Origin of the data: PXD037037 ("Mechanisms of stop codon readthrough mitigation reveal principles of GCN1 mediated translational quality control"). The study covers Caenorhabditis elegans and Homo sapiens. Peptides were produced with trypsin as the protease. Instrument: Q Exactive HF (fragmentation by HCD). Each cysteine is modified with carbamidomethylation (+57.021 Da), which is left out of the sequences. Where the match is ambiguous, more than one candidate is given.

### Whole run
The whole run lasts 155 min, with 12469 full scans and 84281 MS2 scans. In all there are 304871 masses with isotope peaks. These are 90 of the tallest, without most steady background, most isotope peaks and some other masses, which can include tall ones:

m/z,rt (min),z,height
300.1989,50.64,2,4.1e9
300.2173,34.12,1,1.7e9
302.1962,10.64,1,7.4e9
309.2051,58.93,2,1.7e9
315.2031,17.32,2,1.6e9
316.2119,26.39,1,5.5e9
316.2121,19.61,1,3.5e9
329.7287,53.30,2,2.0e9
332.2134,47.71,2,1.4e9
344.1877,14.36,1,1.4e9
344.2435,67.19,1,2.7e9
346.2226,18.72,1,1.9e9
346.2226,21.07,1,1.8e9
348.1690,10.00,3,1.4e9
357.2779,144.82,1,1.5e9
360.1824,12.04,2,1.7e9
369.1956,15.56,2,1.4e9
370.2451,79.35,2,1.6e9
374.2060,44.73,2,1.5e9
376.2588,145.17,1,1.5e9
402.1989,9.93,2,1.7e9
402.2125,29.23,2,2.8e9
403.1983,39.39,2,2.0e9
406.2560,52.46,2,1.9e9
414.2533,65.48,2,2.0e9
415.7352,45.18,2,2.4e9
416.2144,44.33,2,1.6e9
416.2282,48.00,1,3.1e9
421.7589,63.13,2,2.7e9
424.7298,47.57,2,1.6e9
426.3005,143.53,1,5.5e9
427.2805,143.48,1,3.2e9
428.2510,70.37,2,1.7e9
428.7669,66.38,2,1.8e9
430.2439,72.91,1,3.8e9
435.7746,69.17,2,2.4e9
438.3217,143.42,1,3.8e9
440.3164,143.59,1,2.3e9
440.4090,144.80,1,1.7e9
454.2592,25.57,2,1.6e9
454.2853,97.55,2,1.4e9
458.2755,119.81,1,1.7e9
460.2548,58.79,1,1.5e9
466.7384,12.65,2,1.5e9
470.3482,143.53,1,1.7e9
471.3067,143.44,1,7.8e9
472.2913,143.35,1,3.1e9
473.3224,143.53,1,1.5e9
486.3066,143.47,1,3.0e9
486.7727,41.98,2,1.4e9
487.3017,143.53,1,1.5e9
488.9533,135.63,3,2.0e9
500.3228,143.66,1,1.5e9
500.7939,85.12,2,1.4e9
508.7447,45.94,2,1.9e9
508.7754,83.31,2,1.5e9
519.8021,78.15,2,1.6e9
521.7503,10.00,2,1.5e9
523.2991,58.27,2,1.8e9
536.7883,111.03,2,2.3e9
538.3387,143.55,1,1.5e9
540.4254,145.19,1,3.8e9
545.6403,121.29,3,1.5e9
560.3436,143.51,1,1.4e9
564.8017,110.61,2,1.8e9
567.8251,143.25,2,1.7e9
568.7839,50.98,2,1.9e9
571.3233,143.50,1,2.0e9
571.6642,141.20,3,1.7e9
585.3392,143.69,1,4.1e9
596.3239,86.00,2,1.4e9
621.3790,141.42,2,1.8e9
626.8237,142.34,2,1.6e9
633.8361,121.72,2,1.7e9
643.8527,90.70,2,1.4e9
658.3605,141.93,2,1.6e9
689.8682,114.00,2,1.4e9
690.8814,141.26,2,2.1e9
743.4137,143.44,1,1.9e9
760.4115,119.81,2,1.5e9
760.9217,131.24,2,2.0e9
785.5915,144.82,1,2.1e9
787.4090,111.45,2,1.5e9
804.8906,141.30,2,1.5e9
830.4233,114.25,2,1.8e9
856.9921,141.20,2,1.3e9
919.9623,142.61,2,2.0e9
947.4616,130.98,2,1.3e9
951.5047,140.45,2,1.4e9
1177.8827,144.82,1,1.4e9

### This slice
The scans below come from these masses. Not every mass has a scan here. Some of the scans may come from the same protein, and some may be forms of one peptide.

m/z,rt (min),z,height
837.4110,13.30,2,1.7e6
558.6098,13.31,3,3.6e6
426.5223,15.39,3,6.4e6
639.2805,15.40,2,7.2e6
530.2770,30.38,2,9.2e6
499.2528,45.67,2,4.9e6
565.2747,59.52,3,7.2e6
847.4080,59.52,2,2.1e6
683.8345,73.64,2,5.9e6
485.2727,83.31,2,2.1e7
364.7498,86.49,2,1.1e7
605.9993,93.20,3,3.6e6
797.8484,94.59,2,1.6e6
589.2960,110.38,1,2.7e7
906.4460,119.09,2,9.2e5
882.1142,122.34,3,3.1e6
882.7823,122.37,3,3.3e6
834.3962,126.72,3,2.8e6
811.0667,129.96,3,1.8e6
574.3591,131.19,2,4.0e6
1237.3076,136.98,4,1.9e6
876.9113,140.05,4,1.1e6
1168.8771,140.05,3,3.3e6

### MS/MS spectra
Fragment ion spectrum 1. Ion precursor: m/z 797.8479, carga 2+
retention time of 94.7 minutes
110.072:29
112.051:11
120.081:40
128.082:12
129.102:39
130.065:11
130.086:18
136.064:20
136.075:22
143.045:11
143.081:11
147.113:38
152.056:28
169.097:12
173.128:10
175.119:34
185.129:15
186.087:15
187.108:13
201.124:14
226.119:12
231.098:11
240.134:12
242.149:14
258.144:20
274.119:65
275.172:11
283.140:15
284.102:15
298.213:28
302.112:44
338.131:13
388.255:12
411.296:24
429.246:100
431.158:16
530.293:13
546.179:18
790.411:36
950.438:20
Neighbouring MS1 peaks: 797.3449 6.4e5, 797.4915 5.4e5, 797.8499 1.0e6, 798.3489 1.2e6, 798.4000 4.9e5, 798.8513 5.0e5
Assigned peaks:
mz,ion
129.102,y_1-H2O
130.086,y_1-NH3
136.075,imm. Y
147.113,y_1
186.087,internal-GQ
258.144,y_2-NH3
274.119,a_2
275.172,y_2
283.140,internal-PGQ
284.102,b_2-H2O
302.112,b_2
429.246,y_4
431.158,b_3
530.293,y_5
546.179,b_4
790.411,y_7
950.438,y_8
Candidates, best first:
- DWEDVCPYTPGQK	0.99
Protein: Tropomodulin (unc-94, O01479)

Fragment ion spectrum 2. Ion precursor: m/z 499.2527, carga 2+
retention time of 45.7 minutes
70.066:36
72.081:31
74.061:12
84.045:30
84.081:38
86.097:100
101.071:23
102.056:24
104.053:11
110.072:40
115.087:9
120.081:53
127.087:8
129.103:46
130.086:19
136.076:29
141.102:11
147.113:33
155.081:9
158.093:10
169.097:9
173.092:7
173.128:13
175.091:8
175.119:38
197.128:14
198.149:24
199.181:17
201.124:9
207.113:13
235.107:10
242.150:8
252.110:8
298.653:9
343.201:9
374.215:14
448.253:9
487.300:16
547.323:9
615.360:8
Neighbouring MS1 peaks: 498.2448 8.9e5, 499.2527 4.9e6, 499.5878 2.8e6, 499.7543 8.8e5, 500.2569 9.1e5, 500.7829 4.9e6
Assigned peaks:
mz,ion
72.081,imm. V
74.061,imm. T
120.081,imm. F
158.093,y_1-NH3
175.119,y_1
207.113,a_2
235.107,b_2
448.253,y_4
547.323,y_5
Candidates, best first:
- FSTDVTTAR	0.95
Protein: EGF-like domain-containing protein (kola-2, Q21850)

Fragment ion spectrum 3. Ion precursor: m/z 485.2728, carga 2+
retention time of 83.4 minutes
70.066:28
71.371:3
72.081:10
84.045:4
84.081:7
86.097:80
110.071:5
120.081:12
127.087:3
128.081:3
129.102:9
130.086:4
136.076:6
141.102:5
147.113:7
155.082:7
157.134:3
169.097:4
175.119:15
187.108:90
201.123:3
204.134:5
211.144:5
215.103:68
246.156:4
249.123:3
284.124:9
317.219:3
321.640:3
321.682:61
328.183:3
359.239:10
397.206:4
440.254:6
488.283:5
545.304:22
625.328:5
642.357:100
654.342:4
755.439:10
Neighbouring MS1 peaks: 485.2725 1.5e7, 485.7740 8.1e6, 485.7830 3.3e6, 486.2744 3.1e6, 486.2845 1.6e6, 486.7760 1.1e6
Assigned peaks:
mz,ion
70.066,imm. P
72.081,imm. V
84.045,imm. E-H2O
86.097,imm. L/I
127.087,internal-PG-CO
155.082,internal-PG
175.119,y_1
187.108,a_2
211.144,internal-LP
215.103,b_2
246.156,y_2
284.124,internal-PGE
321.682,y_6(2+)
328.183,b_3
359.239,y_3
397.206,internal-LPGE
488.283,y_4
545.304,y_5
625.328,y_6-NH3
642.357,y_6
755.439,y_7
Candidates, best first:
- DVLPGELAR	0.99
Protein: Glutathione S-transferase P (gst-1, P10299)

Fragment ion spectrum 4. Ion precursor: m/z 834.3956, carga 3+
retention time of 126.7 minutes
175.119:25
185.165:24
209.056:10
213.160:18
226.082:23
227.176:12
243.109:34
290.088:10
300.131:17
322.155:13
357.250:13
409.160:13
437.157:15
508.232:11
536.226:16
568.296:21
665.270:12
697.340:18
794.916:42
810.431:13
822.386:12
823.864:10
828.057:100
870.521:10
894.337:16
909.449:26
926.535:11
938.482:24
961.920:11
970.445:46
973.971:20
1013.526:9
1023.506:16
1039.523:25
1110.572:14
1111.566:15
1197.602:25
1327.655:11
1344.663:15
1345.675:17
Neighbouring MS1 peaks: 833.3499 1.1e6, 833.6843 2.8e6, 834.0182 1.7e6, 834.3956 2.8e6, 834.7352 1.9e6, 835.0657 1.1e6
Assigned peaks:
mz,ion
185.165,a_2
213.160,b_2
961.920,y_17-NH3(2+)
970.445,y_17(2+)
973.971,b_17-NH3(2+)
Candidates, best first:
- IVWYPGFNGEQSSLNDREDFK	0.60
Protein: Uncharacterized protein ZK632.11 (ZK632.11, P34656), if the peptide is right

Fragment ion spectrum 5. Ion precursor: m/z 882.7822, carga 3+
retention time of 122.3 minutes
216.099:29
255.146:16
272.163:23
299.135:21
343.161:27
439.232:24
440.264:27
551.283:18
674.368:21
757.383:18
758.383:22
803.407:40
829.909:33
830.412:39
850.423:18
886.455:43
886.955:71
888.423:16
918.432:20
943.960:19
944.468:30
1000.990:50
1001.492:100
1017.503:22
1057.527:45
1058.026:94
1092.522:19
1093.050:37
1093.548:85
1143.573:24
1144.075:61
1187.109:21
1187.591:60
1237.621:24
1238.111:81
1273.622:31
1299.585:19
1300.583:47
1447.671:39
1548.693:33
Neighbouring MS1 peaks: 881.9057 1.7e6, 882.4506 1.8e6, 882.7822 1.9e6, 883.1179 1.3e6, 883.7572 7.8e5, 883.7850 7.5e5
Assigned peaks:
mz,ion
255.146,y_2-NH3
272.163,b_3
343.161,internal-IND
440.264,y_4
674.368,y_6
803.407,y_7
829.909,y_15(2+)
830.412,y_15(2+) iso1
886.455,y_16(2+)
886.955,y_16(2+) iso1
918.432,y_8
943.960,y_17(2+)
944.468,y_17(2+) iso1
1000.990,y_18(2+)
1001.492,y_18(2+) iso1
1017.503,y_9
1057.527,y_19(2+)
1058.026,y_19(2+) iso1
1093.050,y_20(2+)
1093.548,y_20(2+) iso1
1143.573,y_21(2+)
1144.075,y_21(2+) iso1
1187.109,y_22(2+)
1237.621,y_23(2+)
Candidates, best first:
- VATSTAINDIGGREEIVDESFPAPR via the M+2 peak	0.85
- VATSTAIN(+0.98)DIGGREEIVDESFPAPR via the M+1 peak	0.10
The 1 Da shift has two readings: isotope or deamidation.
Protein: Transcription termination factor 2 (CELE_F54E12.2, G5EEW5)

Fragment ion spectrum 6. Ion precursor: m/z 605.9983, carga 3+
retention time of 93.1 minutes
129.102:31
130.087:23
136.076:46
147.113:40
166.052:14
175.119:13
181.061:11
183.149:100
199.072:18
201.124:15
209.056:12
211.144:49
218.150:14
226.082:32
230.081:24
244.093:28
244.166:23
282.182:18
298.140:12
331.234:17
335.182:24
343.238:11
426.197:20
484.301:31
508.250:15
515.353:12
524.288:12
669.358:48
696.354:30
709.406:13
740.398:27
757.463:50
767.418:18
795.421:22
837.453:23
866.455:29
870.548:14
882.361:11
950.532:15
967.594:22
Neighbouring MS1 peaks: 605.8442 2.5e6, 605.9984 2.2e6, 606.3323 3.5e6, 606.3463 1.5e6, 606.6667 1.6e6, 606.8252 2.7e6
Assigned peaks:
mz,ion
129.102,y_1-H2O
130.087,y_1-NH3
147.113,y_1
244.166,y_2
282.182,internal-APL
298.140,internal-APE
335.182,y_6(2+)
426.197,internal-PEAQ
669.358,y_6
696.354,b_6
740.398,y_7
795.421,b_7
866.455,b_8
950.532,y_9
Candidates, best first:
- VDRPPMVAPLAPEAQPK	0.90
Protein: DAF-16/FOXO Controlled, germline Tumor affecting (dct-11, A0A9J5E051)

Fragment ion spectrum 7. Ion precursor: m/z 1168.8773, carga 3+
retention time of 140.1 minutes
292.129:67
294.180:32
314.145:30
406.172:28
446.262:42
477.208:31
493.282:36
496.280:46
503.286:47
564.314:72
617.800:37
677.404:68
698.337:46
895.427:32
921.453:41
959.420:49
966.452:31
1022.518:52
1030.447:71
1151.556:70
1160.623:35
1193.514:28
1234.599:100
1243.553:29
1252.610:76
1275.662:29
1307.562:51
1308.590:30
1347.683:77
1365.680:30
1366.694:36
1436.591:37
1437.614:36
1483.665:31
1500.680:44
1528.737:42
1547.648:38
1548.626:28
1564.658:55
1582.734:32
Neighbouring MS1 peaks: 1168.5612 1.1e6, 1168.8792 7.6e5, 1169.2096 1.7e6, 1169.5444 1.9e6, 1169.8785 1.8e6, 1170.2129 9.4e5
Assigned peaks:
mz,ion
292.129,internal-YQ
294.180,y_2
314.145,internal-QNA
406.172,internal-YQN
477.208,internal-YQNA
493.282,b_4
496.280,y_4
564.314,b_5
617.800,b_11-H2O(2+)
677.404,b_6
698.337,y_6
921.453,b_16(2+)
959.420,y_8
966.452,y_9-CH4SO
1022.518,b_9
1030.447,y_9
1151.556,b_10
1193.514,y_10
1234.599,b_11-H2O
1243.553,y_11-CH4SO
1252.610,b_11
1307.562,y_11
1347.683,b_12-H2O
1365.680,b_12
1366.694,b_12 iso1
1436.591,y_12
1528.737,b_13
1547.648,y_13-NH3
1564.658,y_13
Candidates, best first:
- EIIHAISEEETIYQNAVQENYANM(+15.99)SDTTFK	0.99
Protein: F-actin-capping protein subunit alpha (cap-1, P34685)

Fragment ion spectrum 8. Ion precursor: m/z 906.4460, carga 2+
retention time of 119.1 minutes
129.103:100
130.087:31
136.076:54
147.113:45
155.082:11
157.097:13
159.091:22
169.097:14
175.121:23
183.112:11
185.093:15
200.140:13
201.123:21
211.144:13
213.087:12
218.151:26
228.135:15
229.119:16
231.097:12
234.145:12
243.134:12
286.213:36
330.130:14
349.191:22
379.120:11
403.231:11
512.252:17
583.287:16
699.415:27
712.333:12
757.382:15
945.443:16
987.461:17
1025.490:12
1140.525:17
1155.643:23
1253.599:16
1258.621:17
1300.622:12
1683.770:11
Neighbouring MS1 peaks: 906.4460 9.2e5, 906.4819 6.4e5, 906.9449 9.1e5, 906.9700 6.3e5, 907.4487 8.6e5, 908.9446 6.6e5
Assigned peaks:
mz,ion
129.103,y_1-H2O
130.087,y_1-NH3
136.076,imm. Y
147.113,y_1
200.140,y_2-H2O
201.123,y_2-NH3
213.087,internal-TE-H2O
218.151,y_2
229.119,internal-LD
231.097,internal-TE
243.134,internal-EL
330.130,internal-EAE
349.191,y_3
512.252,y_4
583.287,y_5
712.333,y_6
987.461,b_9
1025.490,y_9
1140.525,y_10
1253.599,y_11
1300.622,b_12
1683.770,y_15
Candidates, best first:
- KTEAELDAELEAYMAK	0.99
Protein: Chromatin target of PRMT1 protein C-terminal domain-containing protein (aly-3, Q21559)

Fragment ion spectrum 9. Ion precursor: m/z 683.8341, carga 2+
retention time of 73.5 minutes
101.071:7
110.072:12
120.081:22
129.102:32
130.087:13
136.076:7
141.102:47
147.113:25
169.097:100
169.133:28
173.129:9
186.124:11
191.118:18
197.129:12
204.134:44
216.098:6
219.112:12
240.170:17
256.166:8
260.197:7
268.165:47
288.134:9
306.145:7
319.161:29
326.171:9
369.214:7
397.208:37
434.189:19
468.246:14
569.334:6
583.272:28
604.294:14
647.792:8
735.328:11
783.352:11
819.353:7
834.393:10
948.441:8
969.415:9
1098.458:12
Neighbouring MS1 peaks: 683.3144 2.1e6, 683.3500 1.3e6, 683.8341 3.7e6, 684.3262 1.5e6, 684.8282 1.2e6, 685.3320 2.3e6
Assigned peaks:
mz,ion
101.071,imm. Q
120.081,imm. F
129.102,y_1-H2O
130.087,y_1-NH3
147.113,y_1
191.118,a_2
219.112,b_2
288.134,b_3-H2O
306.145,b_3
735.328,y_7
834.393,b_8
948.441,y_9
Candidates, best first:
- AFSLNVDSQGNSK	0.99
Protein: Splicing factor U2AF 65 kDa subunit (uaf-1, P90978)

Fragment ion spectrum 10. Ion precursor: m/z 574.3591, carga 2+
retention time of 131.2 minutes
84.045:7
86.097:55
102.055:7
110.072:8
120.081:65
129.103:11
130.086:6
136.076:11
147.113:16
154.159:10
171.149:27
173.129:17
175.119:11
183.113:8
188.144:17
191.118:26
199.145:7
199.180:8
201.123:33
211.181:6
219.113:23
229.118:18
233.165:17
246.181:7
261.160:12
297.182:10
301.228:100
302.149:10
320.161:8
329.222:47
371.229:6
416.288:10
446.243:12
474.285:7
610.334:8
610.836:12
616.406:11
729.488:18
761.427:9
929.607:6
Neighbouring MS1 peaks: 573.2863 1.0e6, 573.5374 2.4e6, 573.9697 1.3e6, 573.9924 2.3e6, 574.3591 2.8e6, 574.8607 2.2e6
Assigned peaks:
mz,ion
86.097,imm. L/I
120.081,imm. F
129.103,y_1-H2O
130.086,y_1-NH3
147.113,y_1
191.118,a_2
219.113,b_2
246.181,y_2
302.149,b_3-H2O
320.161,b_3
371.229,internal-LTVG
416.288,y_4
616.406,y_6
729.488,y_7
929.607,y_9
Candidates, best first:
- FATVLTVGIVK	0.99
Protein: Replication protein A C-terminal domain-containing protein (rpa-2, Q95Y97)

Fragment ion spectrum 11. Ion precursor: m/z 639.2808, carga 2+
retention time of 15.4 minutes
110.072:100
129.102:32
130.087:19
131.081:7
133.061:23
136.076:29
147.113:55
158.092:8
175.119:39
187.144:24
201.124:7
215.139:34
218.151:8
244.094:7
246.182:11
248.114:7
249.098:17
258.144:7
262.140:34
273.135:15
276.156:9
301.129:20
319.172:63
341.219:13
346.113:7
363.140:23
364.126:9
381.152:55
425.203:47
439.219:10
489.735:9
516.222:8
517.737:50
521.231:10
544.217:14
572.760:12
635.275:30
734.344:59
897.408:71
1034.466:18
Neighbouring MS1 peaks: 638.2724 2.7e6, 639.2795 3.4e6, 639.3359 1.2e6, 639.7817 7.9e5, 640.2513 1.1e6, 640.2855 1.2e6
Assigned peaks:
mz,ion
110.072,imm. H
136.076,imm. Y
158.092,y_1-NH3
175.119,y_1
244.094,b_2
273.135,internal-HY-CO
301.129,internal-HY
319.172,y_3
363.140,b_3-H2O
364.126,b_3-NH3
381.152,b_3
516.222,a_4
517.737,y_9(2+)
521.231,y_5
544.217,b_4
572.760,y_10-H2O(2+)
635.275,y_6
734.344,y_7
897.408,y_8
1034.466,y_9
Candidates, best first:
- DQHYVNSDGSR	0.99
Protein: C-type lectin domain-containing protein (clec-1, Q22966)

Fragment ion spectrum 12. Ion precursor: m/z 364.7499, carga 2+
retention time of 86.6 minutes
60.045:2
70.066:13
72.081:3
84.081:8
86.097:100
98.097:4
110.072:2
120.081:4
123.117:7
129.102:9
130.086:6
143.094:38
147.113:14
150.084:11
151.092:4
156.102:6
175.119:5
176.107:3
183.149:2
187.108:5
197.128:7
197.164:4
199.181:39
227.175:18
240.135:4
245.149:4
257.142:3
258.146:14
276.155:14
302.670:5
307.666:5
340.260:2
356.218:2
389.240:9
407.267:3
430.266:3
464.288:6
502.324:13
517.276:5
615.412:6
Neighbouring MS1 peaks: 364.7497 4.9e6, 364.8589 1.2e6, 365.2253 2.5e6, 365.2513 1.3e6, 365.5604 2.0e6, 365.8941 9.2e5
Assigned peaks: -
Candidates, best first: not identified

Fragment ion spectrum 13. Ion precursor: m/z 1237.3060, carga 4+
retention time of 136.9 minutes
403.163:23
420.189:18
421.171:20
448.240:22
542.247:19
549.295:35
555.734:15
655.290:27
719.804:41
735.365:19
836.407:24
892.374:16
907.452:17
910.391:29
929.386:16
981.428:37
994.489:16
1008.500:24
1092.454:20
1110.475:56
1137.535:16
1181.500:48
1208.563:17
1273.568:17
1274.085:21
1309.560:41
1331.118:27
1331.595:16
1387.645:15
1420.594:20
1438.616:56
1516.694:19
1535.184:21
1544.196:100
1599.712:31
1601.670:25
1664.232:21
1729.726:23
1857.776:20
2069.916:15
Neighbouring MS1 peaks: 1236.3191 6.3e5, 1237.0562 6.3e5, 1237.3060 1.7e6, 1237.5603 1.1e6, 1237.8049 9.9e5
Assigned peaks: -
Candidates, best first: unidentified

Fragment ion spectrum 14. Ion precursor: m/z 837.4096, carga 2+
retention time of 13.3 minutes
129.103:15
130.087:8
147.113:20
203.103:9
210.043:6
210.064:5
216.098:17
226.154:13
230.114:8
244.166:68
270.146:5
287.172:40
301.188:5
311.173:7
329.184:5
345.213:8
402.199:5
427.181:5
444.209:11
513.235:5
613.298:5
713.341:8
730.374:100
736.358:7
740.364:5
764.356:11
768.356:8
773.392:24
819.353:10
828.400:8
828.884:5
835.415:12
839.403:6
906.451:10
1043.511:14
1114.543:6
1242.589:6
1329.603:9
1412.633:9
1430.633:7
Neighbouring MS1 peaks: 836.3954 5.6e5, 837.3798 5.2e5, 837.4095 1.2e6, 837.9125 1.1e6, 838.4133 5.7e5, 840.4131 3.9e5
Assigned peaks:
mz,ion
129.103,y_1-H2O
130.087,y_1-NH3
147.113,y_1
203.103,b_2
226.154,y_2-H2O
230.114,internal-TQ
244.166,y_2
270.146,internal-ATP
345.213,y_3
613.298,b_6-H2O
730.374,y_8-H2O
736.358,y_15(2+)
740.364,a_7
764.356,b_16(2+)
768.356,b_7
828.400,prec-H2O(2+)
828.884,prec-NH3(2+)
835.415,y_9
839.403,b_8
906.451,y_10
1043.511,y_11
1114.543,y_12
1242.589,y_13
1329.603,b_14
1412.633,b_15-H2O
1430.633,b_15
Candidates, best first:
- TTTQQAHASSSSAATPK	0.99
Protein: Putative actin-binding protein UNC-115 (unc-115, O77133)

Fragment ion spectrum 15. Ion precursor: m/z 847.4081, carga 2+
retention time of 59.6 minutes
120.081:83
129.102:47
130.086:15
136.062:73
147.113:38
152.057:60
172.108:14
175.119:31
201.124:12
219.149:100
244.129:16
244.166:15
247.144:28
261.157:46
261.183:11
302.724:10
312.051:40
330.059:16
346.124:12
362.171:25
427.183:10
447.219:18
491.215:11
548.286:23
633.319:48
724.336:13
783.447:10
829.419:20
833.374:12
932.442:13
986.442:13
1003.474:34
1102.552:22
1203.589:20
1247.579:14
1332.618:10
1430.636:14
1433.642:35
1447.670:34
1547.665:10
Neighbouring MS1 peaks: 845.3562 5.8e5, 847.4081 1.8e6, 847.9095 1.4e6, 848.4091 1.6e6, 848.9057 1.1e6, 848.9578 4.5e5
Assigned peaks:
mz,ion
120.081,imm. F
129.102,y_1-H2O
130.086,y_1-NH3
147.113,y_1
201.124,internal-TV
219.149,a_2
244.129,y_2-NH3
247.144,b_2
261.157,y_2
346.124,internal-DET
362.171,b_3
447.219,y_4
491.215,b_4
724.336,y_13(2+)
833.374,y_7
932.442,y_8
986.442,y_9-NH3
1003.474,y_9
1102.552,y_10
1203.589,y_11
1247.579,b_11
1332.618,y_12
1430.636,y_13-NH3
1433.642,b_13
1447.670,y_13
Candidates, best first:
- FVDETVAVRDDADNK	0.99
Protein: NUC153 domain-containing protein (nol-10, Q19974)

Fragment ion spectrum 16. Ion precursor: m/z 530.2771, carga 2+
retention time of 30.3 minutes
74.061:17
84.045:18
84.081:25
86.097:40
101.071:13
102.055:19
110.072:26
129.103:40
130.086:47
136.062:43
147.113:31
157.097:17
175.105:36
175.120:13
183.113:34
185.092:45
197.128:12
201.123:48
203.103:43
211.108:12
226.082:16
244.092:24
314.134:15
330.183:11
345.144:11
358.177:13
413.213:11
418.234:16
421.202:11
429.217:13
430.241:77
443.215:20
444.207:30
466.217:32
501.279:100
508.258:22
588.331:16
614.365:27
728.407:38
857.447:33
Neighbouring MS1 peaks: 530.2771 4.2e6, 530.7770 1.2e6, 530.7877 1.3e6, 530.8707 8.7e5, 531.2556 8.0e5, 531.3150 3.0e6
Assigned peaks:
mz,ion
74.061,a_1
84.045,imm. E-H2O
86.097,imm. L/I
102.055,imm. E
175.105,a_2
175.120,y_1
185.092,b_2-H2O
203.103,b_2
226.082,internal-EN-H2O
244.092,internal-EN
314.134,b_3-H2O
413.213,y_4-NH3
430.241,y_4
501.279,y_5
614.365,y_6
728.407,y_7
857.447,y_8
Candidates, best first:
- TTENIAPTGR	0.99
Protein: Putative actin-binding protein UNC-115 (unc-115, O77133)

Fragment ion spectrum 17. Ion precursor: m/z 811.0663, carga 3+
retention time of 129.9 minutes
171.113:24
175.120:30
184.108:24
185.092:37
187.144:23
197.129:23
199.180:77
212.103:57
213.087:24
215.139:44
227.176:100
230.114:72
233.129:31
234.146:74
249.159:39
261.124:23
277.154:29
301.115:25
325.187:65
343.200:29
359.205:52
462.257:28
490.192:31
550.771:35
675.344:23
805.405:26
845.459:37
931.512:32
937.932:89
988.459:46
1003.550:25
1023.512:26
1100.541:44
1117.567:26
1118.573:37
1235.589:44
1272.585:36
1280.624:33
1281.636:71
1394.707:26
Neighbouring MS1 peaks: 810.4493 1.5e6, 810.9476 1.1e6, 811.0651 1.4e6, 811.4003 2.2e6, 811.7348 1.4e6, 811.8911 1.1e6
Assigned peaks:
mz,ion
212.103,b_2-H2O
213.087,b_2-NH3
230.114,b_2
234.146,y_2
325.187,b_3-H2O
343.200,b_3
462.257,y_4
490.192,internal-PYND
550.771,y_9(2+)
937.932,y_16(2+)
988.459,y_17(2+)
1100.541,y_9
1272.585,y_11
Candidates, best first:
- QTLITPYNDLGN(+0.98)GRFYDEVSK	0.90
Protein: F-actin-capping protein subunit alpha (cap-1, P34685)

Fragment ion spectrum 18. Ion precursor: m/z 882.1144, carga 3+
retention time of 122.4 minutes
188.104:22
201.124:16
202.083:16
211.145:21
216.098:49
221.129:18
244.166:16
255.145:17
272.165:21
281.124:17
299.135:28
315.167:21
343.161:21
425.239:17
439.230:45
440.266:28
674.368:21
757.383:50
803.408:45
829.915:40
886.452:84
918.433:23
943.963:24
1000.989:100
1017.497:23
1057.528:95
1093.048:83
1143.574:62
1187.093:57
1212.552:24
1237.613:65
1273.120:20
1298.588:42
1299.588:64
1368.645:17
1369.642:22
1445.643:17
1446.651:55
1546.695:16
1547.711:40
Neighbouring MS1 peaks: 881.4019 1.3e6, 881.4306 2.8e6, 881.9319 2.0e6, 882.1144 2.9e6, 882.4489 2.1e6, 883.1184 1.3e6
Assigned peaks:
mz,ion
244.166,a_3
255.145,y_2-NH3
272.165,b_3
343.161,internal-IND
440.266,y_4
674.368,y_6
803.408,y_7
829.915,y_15(2+)
886.452,y_16(2+)
918.433,y_8
943.963,y_17(2+)
1000.989,y_18(2+)
1017.497,y_9
1057.528,y_19(2+)
1093.048,y_20(2+)
1143.574,y_21(2+)
1187.093,b_23(2+)
1237.613,y_23(2+)
1273.120,y_24(2+)
Candidates, best first:
- VATSTAINDIGGREEIVDESFPAPR	0.99
Protein: Transcription termination factor 2 (CELE_F54E12.2, G5EEW5)

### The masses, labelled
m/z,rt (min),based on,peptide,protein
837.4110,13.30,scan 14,TTTQQAHASSSSAATPK,unc-115
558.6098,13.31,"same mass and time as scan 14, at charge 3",TTTQQAHASSSSAATPK,unc-115
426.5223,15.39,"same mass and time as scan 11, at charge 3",DQHYVNSDGSR,clec-1
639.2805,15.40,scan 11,DQHYVNSDGSR,clec-1
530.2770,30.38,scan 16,TTENIAPTGR,unc-115
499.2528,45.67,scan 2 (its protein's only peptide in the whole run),FSTDVTTAR,kola-2 (rests on one peptide)
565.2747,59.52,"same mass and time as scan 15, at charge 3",FVDETVAVRDDADNK,nol-10
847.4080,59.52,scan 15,FVDETVAVRDDADNK,nol-10
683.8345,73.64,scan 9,AFSLNVDSQGNSK,uaf-1
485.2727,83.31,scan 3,DVLPGELAR,gst-1
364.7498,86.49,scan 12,unassigned,-
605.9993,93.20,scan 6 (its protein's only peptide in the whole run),VDRPPMVAPLAPEAQPK,dct-11 (rests on one peptide)
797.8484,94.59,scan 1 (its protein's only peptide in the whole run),DWEDVCPYTPGQK,unc-94 (rests on one peptide)
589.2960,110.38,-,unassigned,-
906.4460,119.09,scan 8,KTEAELDAELEAYMAK,aly-3
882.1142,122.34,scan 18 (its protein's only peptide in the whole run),VATSTAINDIGGREEIVDESFPAPR,Transcription termination factor 2 (G5EEW5) (rests on one peptide)
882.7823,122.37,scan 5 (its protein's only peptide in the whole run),VATSTAINDIGGREEIVDESFPAPR via the M+2 peak,Transcription termination factor 2 (G5EEW5) (rests on one peptide)
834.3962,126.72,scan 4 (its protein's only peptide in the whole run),IVWYPGFNGEQSSLNDREDFK (uncertain),"ZK632.11, if the peptide is right (rests on one peptide)"
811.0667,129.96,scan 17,QTLITPYNDLGN(+0.98)GRFYDEVSK,cap-1
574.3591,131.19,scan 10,FATVLTVGIVK,rpa-2
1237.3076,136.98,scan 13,unassigned,-
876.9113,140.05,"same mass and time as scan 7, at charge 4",EIIHAISEEETIYQNAVQENYANM(+15.99)SDTTFK,cap-1
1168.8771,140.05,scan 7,EIIHAISEEETIYQNAVQENYANM(+15.99)SDTTFK,cap-1

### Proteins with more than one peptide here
- Scans 7 and 17: 2 peptides of F-actin-capping protein subunit alpha (cap-1, P34685). These scans cover residues 69-89 and 225-254 of its 282 residues.
- Scans 14 and 16: 2 peptides of Putative actin-binding protein UNC-115 (unc-115, O77133). These scans cover residues 82-98 and 246-255 of its 639 residues.